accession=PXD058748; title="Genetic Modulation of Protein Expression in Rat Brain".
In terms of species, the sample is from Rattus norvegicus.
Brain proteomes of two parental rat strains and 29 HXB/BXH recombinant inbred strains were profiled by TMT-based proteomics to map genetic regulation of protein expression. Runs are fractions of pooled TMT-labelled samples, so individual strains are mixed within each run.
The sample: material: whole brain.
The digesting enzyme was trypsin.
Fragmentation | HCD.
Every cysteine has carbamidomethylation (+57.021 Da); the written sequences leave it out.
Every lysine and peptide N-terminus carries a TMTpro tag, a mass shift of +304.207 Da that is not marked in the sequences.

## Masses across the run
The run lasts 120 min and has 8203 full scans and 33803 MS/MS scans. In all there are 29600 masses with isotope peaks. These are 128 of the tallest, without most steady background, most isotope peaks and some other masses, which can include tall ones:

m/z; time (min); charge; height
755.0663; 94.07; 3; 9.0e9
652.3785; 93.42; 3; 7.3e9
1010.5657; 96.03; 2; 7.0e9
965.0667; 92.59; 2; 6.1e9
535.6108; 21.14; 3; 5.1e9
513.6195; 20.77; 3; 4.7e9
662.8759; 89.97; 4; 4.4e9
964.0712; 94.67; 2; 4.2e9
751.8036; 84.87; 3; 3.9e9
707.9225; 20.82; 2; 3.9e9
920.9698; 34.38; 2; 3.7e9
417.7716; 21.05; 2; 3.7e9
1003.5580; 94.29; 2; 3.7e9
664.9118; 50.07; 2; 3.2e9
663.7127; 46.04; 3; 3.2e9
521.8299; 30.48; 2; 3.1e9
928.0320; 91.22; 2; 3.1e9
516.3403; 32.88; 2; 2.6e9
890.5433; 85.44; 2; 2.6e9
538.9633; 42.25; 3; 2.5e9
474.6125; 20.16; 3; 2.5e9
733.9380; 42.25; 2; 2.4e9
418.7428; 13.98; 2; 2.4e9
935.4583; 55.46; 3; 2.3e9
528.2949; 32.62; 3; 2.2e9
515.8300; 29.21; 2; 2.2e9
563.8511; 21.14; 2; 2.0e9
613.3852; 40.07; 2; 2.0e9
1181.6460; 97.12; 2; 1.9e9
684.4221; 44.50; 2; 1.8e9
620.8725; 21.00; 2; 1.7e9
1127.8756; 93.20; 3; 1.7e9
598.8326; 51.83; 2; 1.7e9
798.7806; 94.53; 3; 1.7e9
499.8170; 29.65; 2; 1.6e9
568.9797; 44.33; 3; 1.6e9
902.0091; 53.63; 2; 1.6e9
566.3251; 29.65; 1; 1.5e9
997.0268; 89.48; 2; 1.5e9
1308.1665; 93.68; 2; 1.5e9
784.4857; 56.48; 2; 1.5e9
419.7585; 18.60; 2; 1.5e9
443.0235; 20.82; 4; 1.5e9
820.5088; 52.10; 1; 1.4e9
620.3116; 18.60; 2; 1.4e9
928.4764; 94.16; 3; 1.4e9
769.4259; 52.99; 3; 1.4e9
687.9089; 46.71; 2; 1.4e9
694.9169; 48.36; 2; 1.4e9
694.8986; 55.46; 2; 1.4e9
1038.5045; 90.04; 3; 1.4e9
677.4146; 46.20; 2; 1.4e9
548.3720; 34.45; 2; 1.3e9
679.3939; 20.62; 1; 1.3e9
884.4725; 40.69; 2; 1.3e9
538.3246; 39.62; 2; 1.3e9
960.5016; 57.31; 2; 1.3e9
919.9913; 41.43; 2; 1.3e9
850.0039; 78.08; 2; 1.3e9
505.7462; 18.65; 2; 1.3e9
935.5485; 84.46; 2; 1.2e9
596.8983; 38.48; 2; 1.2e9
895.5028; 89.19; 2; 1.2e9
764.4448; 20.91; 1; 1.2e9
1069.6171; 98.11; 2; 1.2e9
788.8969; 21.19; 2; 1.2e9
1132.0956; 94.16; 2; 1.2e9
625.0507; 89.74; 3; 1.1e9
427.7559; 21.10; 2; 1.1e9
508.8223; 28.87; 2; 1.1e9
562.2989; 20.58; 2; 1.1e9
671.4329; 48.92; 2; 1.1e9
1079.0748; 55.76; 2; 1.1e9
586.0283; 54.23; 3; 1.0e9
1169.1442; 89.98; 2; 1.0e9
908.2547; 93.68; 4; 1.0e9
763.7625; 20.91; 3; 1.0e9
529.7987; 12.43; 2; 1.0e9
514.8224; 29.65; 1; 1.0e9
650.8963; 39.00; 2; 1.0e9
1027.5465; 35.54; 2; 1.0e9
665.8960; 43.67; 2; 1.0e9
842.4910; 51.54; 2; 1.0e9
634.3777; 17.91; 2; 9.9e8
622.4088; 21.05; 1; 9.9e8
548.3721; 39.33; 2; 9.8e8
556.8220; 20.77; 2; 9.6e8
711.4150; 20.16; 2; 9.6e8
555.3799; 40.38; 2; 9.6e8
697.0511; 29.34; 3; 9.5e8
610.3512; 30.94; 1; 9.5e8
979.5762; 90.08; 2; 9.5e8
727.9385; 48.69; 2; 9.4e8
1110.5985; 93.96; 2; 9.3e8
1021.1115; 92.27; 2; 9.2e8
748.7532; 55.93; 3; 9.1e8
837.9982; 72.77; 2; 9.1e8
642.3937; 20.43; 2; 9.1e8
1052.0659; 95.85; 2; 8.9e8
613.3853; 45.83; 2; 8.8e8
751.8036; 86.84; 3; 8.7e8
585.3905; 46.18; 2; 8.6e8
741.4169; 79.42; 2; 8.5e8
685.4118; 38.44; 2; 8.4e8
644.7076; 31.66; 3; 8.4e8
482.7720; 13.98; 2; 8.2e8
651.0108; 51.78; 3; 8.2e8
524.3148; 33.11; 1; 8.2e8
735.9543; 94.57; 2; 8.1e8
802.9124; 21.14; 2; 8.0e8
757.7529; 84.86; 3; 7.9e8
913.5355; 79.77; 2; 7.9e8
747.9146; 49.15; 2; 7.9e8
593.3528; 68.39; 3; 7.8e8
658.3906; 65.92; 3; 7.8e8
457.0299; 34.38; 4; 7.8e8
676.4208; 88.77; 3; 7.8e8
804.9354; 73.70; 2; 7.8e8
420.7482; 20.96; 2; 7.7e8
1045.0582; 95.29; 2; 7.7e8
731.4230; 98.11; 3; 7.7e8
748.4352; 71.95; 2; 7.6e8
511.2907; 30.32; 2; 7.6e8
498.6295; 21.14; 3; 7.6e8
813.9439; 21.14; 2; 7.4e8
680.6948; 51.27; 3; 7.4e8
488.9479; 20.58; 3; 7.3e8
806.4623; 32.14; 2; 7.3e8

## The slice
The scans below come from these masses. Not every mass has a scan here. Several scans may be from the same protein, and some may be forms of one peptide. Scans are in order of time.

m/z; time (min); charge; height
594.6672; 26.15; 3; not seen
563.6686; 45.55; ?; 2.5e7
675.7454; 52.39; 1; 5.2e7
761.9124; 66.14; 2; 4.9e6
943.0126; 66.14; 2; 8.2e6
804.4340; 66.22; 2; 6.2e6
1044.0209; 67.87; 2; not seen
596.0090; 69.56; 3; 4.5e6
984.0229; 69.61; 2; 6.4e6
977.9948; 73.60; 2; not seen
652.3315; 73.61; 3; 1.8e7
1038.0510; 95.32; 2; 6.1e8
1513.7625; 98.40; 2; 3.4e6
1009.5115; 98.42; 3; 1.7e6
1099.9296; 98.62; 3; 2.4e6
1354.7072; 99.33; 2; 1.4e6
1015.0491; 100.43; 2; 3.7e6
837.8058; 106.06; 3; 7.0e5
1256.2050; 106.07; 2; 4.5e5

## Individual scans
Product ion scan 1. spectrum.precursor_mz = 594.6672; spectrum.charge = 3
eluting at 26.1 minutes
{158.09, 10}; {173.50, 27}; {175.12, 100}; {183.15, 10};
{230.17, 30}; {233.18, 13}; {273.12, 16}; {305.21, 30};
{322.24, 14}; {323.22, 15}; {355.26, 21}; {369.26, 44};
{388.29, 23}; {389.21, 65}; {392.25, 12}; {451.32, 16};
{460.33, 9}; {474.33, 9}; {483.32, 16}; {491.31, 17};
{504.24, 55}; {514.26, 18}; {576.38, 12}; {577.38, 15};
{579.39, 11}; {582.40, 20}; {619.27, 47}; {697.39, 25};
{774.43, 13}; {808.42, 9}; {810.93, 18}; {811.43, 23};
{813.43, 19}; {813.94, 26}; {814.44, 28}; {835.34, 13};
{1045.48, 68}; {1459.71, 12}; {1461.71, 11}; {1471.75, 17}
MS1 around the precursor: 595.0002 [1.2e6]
Matched peaks: 175.12 [y1] | 389.21 [y3] | 504.24 [y4] | 619.27 [y5] | 835.34 [y7] | 1045.48 [y9] | 369.26 [b1 2+] | 474.33 [b3 2+] | 697.39 [b7 2+] | 158.09 [y1-NH3] | 273.12 [y2-NH3] | 305.21 [tag ion]
Candidates:
#1 KPITDDDVDR 99%
Protein: Coatomer subunit beta (Copb1, P23514)

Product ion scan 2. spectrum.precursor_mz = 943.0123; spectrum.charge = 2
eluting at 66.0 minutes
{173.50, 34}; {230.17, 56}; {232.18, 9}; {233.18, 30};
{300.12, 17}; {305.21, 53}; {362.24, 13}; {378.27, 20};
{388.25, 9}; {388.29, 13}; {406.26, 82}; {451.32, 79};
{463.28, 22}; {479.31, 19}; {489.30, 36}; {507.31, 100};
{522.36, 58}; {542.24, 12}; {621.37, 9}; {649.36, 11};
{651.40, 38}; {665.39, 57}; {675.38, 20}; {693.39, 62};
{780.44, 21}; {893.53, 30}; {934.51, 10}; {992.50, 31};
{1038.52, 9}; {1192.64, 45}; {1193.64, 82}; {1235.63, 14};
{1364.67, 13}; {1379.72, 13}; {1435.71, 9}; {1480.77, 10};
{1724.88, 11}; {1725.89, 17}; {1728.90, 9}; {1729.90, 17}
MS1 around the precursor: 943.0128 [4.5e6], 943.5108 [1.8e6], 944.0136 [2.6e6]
Matched peaks: 451.32 [y1] | 522.36 [y2] | 651.40 [y3] | 780.44 [y4] | 893.53 [y5] | 1192.64 [y8] | 406.26 [b1] | 507.31 [b2] | 693.39 [b3] | 992.50 [b6] | 489.30 [b2-H2O] | 675.38 [b3-H2O] | 378.27 [a1] | 479.31 [a2] | 665.39 [a3] | 300.12 [internal-PSD] | 542.24 [internal-PSDLE] | 305.21 [tag ion]
Candidates:
#1 TTWPSDLEEAK 99%
Protein: Exportin-5 (Xpo5, A0A8I6AKL8)

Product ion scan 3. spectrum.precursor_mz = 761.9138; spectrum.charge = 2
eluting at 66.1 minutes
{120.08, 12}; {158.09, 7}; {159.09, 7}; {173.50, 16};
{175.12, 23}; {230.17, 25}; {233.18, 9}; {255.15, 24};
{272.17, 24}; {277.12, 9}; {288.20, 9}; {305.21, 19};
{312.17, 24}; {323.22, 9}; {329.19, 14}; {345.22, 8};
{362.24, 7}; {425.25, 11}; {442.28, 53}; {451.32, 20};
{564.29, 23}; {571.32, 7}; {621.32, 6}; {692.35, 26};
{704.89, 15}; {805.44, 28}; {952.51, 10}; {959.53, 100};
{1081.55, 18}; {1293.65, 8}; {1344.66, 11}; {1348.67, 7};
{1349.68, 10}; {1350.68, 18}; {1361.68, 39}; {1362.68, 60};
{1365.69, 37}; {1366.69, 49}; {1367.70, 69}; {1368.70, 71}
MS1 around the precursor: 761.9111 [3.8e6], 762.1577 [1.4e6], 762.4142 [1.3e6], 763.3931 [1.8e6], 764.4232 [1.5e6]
Matched peaks: 175.12 [y1] | 272.17 [y2] | 329.19 [y3] | 442.28 [y4] | 571.32 [y5] | 959.53 [y9] | 362.24 [b1] | 564.29 [b3] | 621.32 [b4] | 692.35 [b5] | 805.44 [b6] | 952.51 [b7] | 1081.55 [b8] | 158.09 [y1-NH3] | 255.15 [y2-NH3] | 312.17 [y3-NH3] | 425.25 [y4-NH3] | 277.12 [internal-FE] | 120.08 [imm. F] | 305.21 [tag ion]
Candidates:
#1 GSDGAIFELGPR 99%
Protein: Amine oxidase (Ppox, D3ZVN7)

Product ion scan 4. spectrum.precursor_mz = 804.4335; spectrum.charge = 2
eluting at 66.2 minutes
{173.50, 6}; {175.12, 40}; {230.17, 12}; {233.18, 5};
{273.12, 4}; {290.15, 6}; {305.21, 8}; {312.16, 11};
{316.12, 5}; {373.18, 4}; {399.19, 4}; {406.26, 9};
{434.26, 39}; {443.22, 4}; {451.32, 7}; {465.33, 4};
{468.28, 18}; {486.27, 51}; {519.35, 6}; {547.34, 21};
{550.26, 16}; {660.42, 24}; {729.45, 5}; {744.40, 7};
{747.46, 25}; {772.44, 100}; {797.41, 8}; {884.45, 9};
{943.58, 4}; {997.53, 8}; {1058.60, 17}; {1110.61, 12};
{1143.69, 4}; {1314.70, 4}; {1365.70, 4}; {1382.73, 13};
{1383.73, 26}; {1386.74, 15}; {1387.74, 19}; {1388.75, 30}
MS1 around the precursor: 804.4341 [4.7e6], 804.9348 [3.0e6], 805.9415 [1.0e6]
Matched peaks: 175.12 [y1] | 290.15 [y2] | 550.26 [y4] | 434.26 [b1] | 547.34 [b2] | 660.42 [b3] | 747.46 [b4] | 943.58 [b6] | 1058.60 [b7] | 273.12 [y2-NH3] | 373.18 [y3-CH4SO] | 486.27 [y4-CH4SO] | 797.41 [y7-CH4SO] | 884.45 [y8-CH4SO] | 997.53 [y9-CH4SO] | 1110.61 [y10-CH4SO] | 729.45 [b4-H2O] | 406.26 [a1] | 519.35 [a2] | 772.44 [parent-CH4SO 2+] | 312.16 [internal-PVD] | 399.19 [internal-SPVD] | 305.21 [tag ion]
Candidates:
#1 EILSPVDIM[Oxidation]DR 99%
Protein: Phospholipid phosphatase 3 (Plpp3, P97544)

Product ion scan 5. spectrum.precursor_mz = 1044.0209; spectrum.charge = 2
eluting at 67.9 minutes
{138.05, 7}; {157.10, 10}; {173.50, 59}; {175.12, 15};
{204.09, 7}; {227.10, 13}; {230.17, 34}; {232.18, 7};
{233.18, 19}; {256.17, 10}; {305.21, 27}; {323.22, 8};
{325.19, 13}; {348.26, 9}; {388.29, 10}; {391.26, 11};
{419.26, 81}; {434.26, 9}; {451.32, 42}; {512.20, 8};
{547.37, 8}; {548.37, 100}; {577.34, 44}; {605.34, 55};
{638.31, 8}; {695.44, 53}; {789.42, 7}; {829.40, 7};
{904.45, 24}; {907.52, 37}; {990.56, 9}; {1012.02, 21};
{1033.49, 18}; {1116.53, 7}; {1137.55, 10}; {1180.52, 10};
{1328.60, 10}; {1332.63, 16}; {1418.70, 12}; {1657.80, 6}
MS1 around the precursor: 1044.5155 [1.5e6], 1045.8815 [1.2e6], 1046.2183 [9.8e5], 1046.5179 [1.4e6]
Matched peaks: 451.32 [y1] | 548.37 [y2] | 695.44 [y3] | 907.52 [y5] | 419.26 [b1] | 605.34 [b2] | 789.42 [b4] | 904.45 [b5] | 1033.49 [b6] | 1180.52 [b7] | 990.56 [y6-CH4SO] | 1418.70 [y10-CH4SO] | 1116.53 [b7-CH4SO] | 1328.60 [b9-CH4SO] | 391.26 [a1] | 577.34 [a2] | 1012.02 [parent-CH4SO 2+] | 305.21 [tag ion]
Candidates:
#1 NWPSDEM[Oxidation]PDFPK 99%
Protein: Rho GTPase activating protein 1 (Arhgap1, A0A0G2JYR5)

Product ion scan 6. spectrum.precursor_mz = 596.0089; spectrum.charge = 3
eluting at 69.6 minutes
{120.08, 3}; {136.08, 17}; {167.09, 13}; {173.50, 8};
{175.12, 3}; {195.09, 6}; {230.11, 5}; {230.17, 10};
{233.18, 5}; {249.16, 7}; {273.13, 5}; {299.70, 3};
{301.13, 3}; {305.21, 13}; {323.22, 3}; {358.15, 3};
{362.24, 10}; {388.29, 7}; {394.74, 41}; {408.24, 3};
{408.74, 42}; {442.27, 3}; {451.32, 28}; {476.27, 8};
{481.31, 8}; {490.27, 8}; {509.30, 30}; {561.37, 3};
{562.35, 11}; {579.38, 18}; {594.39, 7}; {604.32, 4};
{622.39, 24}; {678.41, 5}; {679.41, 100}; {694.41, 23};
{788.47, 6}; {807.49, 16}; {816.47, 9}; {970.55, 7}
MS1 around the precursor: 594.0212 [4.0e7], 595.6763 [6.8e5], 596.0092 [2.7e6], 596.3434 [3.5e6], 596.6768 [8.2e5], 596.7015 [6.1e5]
Matched peaks: -
Candidates: unidentified

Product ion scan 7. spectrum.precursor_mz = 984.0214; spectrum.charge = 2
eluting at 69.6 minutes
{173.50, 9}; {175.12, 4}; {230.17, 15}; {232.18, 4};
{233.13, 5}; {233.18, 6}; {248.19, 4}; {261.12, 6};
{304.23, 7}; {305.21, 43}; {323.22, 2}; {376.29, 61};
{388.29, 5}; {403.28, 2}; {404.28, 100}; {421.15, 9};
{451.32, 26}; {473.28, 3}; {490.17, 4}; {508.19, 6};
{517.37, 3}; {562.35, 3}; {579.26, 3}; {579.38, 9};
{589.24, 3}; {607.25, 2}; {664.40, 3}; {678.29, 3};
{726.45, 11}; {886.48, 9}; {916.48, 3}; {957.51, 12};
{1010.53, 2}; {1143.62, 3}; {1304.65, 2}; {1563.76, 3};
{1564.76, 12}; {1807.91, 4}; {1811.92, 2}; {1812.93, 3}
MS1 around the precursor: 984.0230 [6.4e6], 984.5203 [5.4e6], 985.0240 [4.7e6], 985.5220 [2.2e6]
Matched peaks: 451.32 [y1] | 579.38 [y2] | 726.45 [y3] | 886.48 [y4] | 957.51 [y5] | 1143.62 [y7] | 1563.76 [y10] | 404.28 [b1] | 664.40 [b3] | 1010.53 [b6] | 562.35 [y2-NH3] | 376.29 [a1] | 233.13 [internal-PY-CO] | 261.12 [internal-PY] | 421.15 [internal-PYC] | 508.19 [internal-PYCS] | 607.25 [internal-PYCSV] | 678.29 [internal-PYCSVA] | 305.21 [tag ion]
Candidates:
#1 VPYCSVACFQK 99%
Protein: Zinc finger HIT domain-containing protein 3 (LOC497975, A6HHM7)

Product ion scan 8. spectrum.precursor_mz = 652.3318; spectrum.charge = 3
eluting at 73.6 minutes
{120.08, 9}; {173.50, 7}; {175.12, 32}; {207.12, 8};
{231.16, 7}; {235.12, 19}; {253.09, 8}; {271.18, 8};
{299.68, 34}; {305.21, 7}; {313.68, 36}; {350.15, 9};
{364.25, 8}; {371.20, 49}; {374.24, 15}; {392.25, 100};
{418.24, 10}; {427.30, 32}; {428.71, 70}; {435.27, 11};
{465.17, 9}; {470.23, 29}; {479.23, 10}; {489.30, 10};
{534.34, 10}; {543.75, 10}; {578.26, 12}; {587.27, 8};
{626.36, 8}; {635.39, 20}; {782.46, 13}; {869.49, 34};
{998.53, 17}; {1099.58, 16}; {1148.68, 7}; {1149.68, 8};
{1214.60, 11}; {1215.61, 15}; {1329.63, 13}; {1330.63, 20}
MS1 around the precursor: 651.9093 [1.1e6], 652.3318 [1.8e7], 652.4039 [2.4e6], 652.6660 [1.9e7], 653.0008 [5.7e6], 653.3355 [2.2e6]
Matched peaks: 175.12 [y1] | 435.27 [y3] | 534.34 [y4] | 635.39 [y5] | 782.46 [y6] | 869.49 [y7] | 998.53 [y8] | 1099.58 [y9] | 1214.60 [y10] | 1329.63 [y11] | 392.25 [b1] | 489.30 [b2] | 626.36 [b3] | 313.68 [b3 2+] | 371.20 [b4 2+] | 428.71 [b5 2+] | 479.23 [b6 2+] | 543.75 [b7 2+] | 587.27 [b8 2+] | 271.18 [y2-NH3] | 418.24 [y3-NH3] | 470.23 [b6-H2O 2+] | 578.26 [b8-H2O 2+] | 364.25 [a1] | 207.12 [internal-PH-CO] | 235.12 [internal-PH] | 253.09 [internal-HD] | 350.15 [internal-PHD] | 465.17 [internal-PHDD] | 120.08 [imm. F] | 305.21 [tag ion] | 1215.61 [y10 iso1] | 1330.63 [y11 iso1]
Candidates:
#1 SPHDDTESFTVFLR 99%
Protein: Proton-coupled zinc antiporter SLC30A9, mitochondrial (Slc30a9, A0A8I5ZUD8)

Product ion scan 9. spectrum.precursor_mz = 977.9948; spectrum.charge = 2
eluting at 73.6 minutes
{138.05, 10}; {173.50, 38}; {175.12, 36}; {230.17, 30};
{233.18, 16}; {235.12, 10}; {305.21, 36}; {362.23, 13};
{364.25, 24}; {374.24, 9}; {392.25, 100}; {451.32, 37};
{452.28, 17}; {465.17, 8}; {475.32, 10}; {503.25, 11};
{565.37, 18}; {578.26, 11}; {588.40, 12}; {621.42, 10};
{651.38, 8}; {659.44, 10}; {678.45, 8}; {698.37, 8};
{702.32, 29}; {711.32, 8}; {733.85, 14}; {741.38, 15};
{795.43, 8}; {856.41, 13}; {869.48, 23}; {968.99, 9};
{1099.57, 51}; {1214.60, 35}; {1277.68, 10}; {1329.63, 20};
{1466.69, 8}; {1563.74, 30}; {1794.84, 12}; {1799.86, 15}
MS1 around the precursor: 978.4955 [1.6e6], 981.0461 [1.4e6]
Same neutral mass as scan 8, at another charge and at about the same time. Shared peaks include scan 8's b1, y1, y7, y9, y10 and y11.
Matched peaks: 175.12 [y1] | 869.48 [y7] | 1099.57 [y9] | 1214.60 [y10] | 1329.63 [y11] | 1466.69 [y12] | 733.85 [y12 2+] | 1563.74 [y13] | 392.25 [b1] | 741.38 [b4] | 856.41 [b5] | 711.32 [b10 2+] | 578.26 [b8-H2O 2+] | 702.32 [b10-H2O 2+] | 364.25 [a1] | 968.99 [parent-H2O 2+] | 235.12 [internal-PH] | 465.17 [internal-PHDD] | 305.21 [tag ion]
Candidates:
#1 SPHDDTESFTVFLR 99%
Protein: Proton-coupled zinc antiporter SLC30A9, mitochondrial (Slc30a9, A0A8I5ZUD8)

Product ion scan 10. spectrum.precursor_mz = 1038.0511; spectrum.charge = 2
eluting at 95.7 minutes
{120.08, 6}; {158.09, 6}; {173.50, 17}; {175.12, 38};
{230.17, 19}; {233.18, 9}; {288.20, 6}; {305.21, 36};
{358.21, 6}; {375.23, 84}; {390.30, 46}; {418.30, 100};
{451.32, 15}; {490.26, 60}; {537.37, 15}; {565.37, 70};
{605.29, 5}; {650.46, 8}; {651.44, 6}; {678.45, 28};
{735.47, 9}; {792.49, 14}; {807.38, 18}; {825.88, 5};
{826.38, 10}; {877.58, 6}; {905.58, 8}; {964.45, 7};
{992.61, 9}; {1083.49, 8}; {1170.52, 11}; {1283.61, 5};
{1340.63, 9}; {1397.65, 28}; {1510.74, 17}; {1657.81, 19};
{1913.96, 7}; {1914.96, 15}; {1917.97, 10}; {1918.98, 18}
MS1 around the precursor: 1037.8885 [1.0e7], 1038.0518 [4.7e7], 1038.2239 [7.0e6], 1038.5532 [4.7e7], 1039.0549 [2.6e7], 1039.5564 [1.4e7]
Matched peaks: 175.12 [y1] | 288.20 [y2] | 375.23 [y3] | 490.26 [y4] | 605.29 [y5] | 807.38 [y7] | 1083.49 [y9] | 1170.52 [y10] | 1283.61 [y11] | 1340.63 [y12] | 1397.65 [y13] | 1510.74 [y14] | 1657.81 [y15] | 418.30 [b1] | 565.37 [b2] | 678.45 [b3] | 735.47 [b4] | 792.49 [b5] | 905.58 [b6] | 992.61 [b7] | 158.09 [y1-NH3] | 358.21 [y3-NH3] | 390.30 [a1] | 537.37 [a2] | 650.46 [a3] | 877.58 [a6] | 120.08 [imm. F] | 305.21 [tag ion]
Candidates:
#1 LFIGGLSFETTDDSLR 99%
Protein: Heterogeneous nuclear ribonucleoprotein A3 (Hnrnpa3, Q6URK4)

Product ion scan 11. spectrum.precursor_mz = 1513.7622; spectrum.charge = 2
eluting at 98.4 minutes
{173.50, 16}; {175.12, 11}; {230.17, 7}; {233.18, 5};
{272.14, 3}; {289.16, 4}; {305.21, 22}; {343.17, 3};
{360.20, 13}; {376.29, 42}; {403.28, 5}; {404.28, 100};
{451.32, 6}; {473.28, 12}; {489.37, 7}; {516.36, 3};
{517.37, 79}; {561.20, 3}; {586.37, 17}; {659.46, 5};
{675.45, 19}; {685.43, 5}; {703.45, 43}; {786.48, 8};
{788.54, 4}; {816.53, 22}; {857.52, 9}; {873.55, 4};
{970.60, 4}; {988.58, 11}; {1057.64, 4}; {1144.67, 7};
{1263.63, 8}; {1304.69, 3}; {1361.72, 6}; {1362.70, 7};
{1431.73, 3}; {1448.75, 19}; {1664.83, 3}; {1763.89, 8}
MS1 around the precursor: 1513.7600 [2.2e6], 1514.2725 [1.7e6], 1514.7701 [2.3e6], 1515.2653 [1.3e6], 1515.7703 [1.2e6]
Matched peaks: 175.12 [y1] | 289.16 [y2] | 360.20 [y3] | 473.28 [y4] | 586.37 [y5] | 685.43 [y6] | 786.48 [y7] | 857.52 [y8] | 970.60 [y9] | 1057.64 [y10] | 1144.67 [y11] | 1304.69 [y12] | 1361.72 [y13] | 1448.75 [y14] | 1664.83 [y16] | 1763.89 [y17] | 404.28 [b1] | 517.37 [b2] | 703.45 [b3] | 816.53 [b4] | 873.55 [b5] | 988.58 [b6] | 1263.63 [b8] | 1362.70 [b9] | 272.14 [y2-NH3] | 343.17 [y3-NH3] | 1431.73 [y14-NH3] | 376.29 [a1] | 489.37 [a2] | 675.45 [a3] | 788.54 [a4] | 305.21 [tag ion]
Candidates:
#1 VLWLGDCDVTDSGCSSLATVLLANR 99%
Protein: Ribonuclease inhibitor (Rnh1, P29315)

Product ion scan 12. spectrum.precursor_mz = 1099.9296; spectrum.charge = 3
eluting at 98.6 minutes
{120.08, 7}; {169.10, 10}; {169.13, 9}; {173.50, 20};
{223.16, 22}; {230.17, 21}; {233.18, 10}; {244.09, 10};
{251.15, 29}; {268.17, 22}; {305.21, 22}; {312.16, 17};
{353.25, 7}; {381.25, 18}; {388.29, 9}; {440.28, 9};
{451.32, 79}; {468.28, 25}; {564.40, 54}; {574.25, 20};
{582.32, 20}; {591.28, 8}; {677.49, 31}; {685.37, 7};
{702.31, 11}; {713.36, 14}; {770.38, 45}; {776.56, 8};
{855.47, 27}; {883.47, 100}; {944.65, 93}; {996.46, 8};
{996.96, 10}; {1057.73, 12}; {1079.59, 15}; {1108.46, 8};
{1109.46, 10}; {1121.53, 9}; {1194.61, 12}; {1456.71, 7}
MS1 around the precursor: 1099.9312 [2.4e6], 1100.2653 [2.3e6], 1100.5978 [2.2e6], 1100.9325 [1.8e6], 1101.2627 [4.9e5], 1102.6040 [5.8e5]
Matched peaks: 451.32 [y1] | 564.40 [y2] | 677.49 [y3] | 776.56 [y4] | 944.65 [y6] | 1057.73 [y7] | 468.28 [b1] | 582.32 [b2] | 713.36 [b3] | 770.38 [b4] | 883.47 [b5] | 1079.59 [b7] | 1194.61 [b8] | 1456.71 [b10] | 440.28 [a1] | 685.37 [a3] | 855.47 [a5] | 169.10 [internal-PA] | 223.16 [internal-LH-CO] | 244.09 [internal-DQ] | 251.15 [internal-LH] | 268.17 [internal-GLP] | 312.16 [internal-PVD] | 381.25 [internal-LPAV] | 574.25 [internal-PVDFD] | 702.31 [internal-PVDFDQ] | 120.08 [imm. F] | 305.21 [tag ion]
Candidates:
#1 YNMGLPVDFDQYNELHLPAVILK 99%
Protein: Rho GTPase activating protein 1 (Arhgap1, A0A0G2JYR5)

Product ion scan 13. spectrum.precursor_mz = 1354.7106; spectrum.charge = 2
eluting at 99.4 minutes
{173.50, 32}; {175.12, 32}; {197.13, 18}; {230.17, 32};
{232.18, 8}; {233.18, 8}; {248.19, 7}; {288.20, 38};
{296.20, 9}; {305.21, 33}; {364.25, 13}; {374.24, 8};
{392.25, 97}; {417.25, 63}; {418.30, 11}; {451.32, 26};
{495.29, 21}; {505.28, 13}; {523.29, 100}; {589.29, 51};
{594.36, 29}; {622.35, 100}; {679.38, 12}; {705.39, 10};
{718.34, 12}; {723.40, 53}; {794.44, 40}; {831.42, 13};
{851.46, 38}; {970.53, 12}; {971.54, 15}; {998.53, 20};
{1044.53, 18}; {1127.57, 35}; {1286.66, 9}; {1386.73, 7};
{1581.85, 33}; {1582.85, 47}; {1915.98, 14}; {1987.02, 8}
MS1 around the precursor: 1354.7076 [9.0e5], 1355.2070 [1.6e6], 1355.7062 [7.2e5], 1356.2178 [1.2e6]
Matched peaks: 175.12 [y1] | 288.20 [y2] | 417.25 [y3] | 589.29 [y5] | 718.34 [y6] | 831.42 [y7] | 1044.53 [y9] | 1286.66 [y11] | 1581.85 [y14] | 392.25 [b1] | 523.29 [b2] | 622.35 [b3] | 723.40 [b4] | 794.44 [b5] | 851.46 [b6] | 998.53 [b7] | 1127.57 [b8] | 505.28 [b2-H2O] | 705.39 [b4-H2O] | 364.25 [a1] | 495.29 [a2] | 594.36 [a3] | 970.53 [a7] | 197.13 [internal-PV] | 296.20 [internal-PVV] | 305.21 [tag ion] | 971.54 [a7 iso1] | 1582.85 [y14 iso1]
Candidates:
#1 SMVTAGFEPVVIENVLEGDELR 99%
Protein: O-phosphoseryl-tRNA(Sec) selenium transferase (Sepsecs, A6IJH3)

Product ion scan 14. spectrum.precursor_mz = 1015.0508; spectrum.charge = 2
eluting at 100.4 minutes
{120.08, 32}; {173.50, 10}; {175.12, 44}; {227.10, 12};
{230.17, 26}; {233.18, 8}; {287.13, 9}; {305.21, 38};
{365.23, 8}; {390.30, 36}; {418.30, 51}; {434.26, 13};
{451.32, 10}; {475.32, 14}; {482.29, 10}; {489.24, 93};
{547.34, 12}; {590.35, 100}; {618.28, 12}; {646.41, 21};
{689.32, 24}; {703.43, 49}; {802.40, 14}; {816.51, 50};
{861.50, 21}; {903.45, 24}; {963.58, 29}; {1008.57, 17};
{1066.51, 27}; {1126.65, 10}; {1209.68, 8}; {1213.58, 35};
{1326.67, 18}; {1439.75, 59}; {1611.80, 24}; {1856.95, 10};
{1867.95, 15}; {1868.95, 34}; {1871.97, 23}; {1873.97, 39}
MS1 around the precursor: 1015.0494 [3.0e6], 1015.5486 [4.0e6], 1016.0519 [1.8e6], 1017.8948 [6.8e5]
Matched peaks: 175.12 [y1] | 489.24 [y4] | 618.28 [y5] | 689.32 [y6] | 802.40 [y7] | 903.45 [y8] | 1066.51 [y9] | 1213.58 [y10] | 1326.67 [y11] | 1439.75 [y12] | 1611.80 [y14] | 418.30 [b1] | 475.32 [b2] | 590.35 [b3] | 703.43 [b4] | 816.51 [b5] | 963.58 [b6] | 1126.65 [b7] | 287.13 [y2-NH3] | 1209.68 [b8-H2O] | 390.30 [a1] | 120.08 [imm. F] | 305.21 [tag ion]
Candidates:
#1 LGDLLFYTIAEGQER 99%
Protein: Glutaminase liver isoform, mitochondrial (Gls2, P28492)

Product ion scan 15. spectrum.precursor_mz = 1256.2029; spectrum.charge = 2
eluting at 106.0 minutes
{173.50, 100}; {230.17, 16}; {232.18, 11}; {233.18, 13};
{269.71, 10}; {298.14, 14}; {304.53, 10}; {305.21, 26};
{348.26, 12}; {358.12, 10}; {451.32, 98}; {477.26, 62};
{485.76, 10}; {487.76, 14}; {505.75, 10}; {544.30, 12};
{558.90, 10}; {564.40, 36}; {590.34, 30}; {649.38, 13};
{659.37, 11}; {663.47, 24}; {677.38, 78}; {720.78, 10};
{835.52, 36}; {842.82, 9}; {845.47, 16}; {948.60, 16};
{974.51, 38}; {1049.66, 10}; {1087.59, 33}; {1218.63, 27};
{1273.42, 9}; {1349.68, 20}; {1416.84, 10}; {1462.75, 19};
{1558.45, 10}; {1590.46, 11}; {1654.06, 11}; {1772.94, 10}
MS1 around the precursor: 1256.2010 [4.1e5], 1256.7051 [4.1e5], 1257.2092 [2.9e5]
Matched peaks: 451.32 [y1] | 564.40 [y2] | 663.47 [y3] | 835.52 [y5] | 948.60 [y6] | 1049.66 [y7] | 477.26 [b2] | 590.34 [b3] | 677.38 [b4] | 845.47 [b6] | 974.51 [b7] | 1087.59 [b8] | 1218.63 [b9] | 1349.68 [b10] | 1462.75 [b11] | 659.37 [b4-H2O] | 649.38 [a4] | 298.14 [internal-PAE] | 305.21 [tag ion]
Candidates:
#1 GDLSPAELMMLTIGDVIK 99%
Protein: Elongator complex protein 3 (Elp3, D4ACM1)

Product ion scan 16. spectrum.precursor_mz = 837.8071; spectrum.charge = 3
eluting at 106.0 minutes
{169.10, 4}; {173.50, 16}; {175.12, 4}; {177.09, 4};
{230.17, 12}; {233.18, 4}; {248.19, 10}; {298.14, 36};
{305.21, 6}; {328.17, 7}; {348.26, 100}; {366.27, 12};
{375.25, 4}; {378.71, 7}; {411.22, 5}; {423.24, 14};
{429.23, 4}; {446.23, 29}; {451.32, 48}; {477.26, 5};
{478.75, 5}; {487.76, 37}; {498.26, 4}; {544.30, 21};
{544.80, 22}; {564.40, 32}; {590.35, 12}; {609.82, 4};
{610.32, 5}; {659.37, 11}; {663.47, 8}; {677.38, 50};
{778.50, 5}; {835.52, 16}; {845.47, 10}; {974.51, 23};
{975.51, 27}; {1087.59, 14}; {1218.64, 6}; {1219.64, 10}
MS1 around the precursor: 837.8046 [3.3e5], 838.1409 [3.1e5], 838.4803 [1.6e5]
The same neutral mass as scan 15, at another charge and at about the same time. Shared peaks include that scan's b6, b7, b8, b9, y1, y2, y3 and y5.
Matched peaks: 451.32 [y1] | 564.40 [y2] | 663.47 [y3] | 778.50 [y4] | 835.52 [y5] | 477.26 [b2] | 590.35 [b3] | 677.38 [b4] | 845.47 [b6] | 974.51 [b7] | 1087.59 [b8] | 1218.64 [b9] | 659.37 [b4-H2O] | 298.14 [internal-PAE] | 411.22 [internal-PAEL] | 305.21 [tag ion] | 975.51 [b7 iso1]
Candidates:
#1 GDLSPAELMMLTIGDVIK 99%
Protein: Elongator complex protein 3 (Elp3, D4ACM1)

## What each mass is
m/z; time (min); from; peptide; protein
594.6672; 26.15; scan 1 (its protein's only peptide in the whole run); KPITDDDVDR; Copb1 (rests on one peptide)
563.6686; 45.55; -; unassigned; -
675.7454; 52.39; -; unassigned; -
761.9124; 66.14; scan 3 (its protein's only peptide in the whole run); GSDGAIFELGPR; Ppox (rests on one peptide)
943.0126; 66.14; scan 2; TTWPSDLEEAK; Xpo5
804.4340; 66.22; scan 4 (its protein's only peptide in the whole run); EILSPVDIM[Oxidation]DR; Plpp3 (rests on one peptide)
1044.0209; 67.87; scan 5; NWPSDEM[Oxidation]PDFPK; Arhgap1
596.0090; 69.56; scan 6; unassigned; -
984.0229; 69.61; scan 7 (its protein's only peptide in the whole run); VPYCSVACFQK; Zinc finger HIT domain-containing protein 3 (A6HHM7) (rests on one peptide)
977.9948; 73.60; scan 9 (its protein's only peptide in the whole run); SPHDDTESFTVFLR; Slc30a9 (rests on one peptide)
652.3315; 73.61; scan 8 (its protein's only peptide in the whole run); SPHDDTESFTVFLR; Slc30a9 (rests on one peptide)
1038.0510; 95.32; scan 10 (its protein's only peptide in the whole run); LFIGGLSFETTDDSLR; Hnrnpa3 (rests on one peptide)
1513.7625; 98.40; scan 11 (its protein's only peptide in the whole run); VLWLGDCDVTDSGCSSLATVLLANR; Rnh1 (rests on one peptide)
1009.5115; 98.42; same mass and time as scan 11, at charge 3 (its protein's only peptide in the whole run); VLWLGDCDVTDSGCSSLATVLLANR; Rnh1 (rests on one peptide)
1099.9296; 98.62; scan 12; YNMGLPVDFDQYNELHLPAVILK; Arhgap1
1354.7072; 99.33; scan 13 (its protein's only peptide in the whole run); SMVTAGFEPVVIENVLEGDELR; Sepsecs (rests on one peptide)
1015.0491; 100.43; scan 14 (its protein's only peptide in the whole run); LGDLLFYTIAEGQER; Gls2 (rests on one peptide)
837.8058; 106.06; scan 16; GDLSPAELMMLTIGDVIK; Elp3
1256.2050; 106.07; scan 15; GDLSPAELMMLTIGDVIK; Elp3

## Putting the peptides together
- Scans 5 and 12: 2 peptides of Rho GTPase activating protein 1 (Arhgap1, A0A0G2JYR5). These scans cover residues 128-139 and 393-415 of its 535 residues.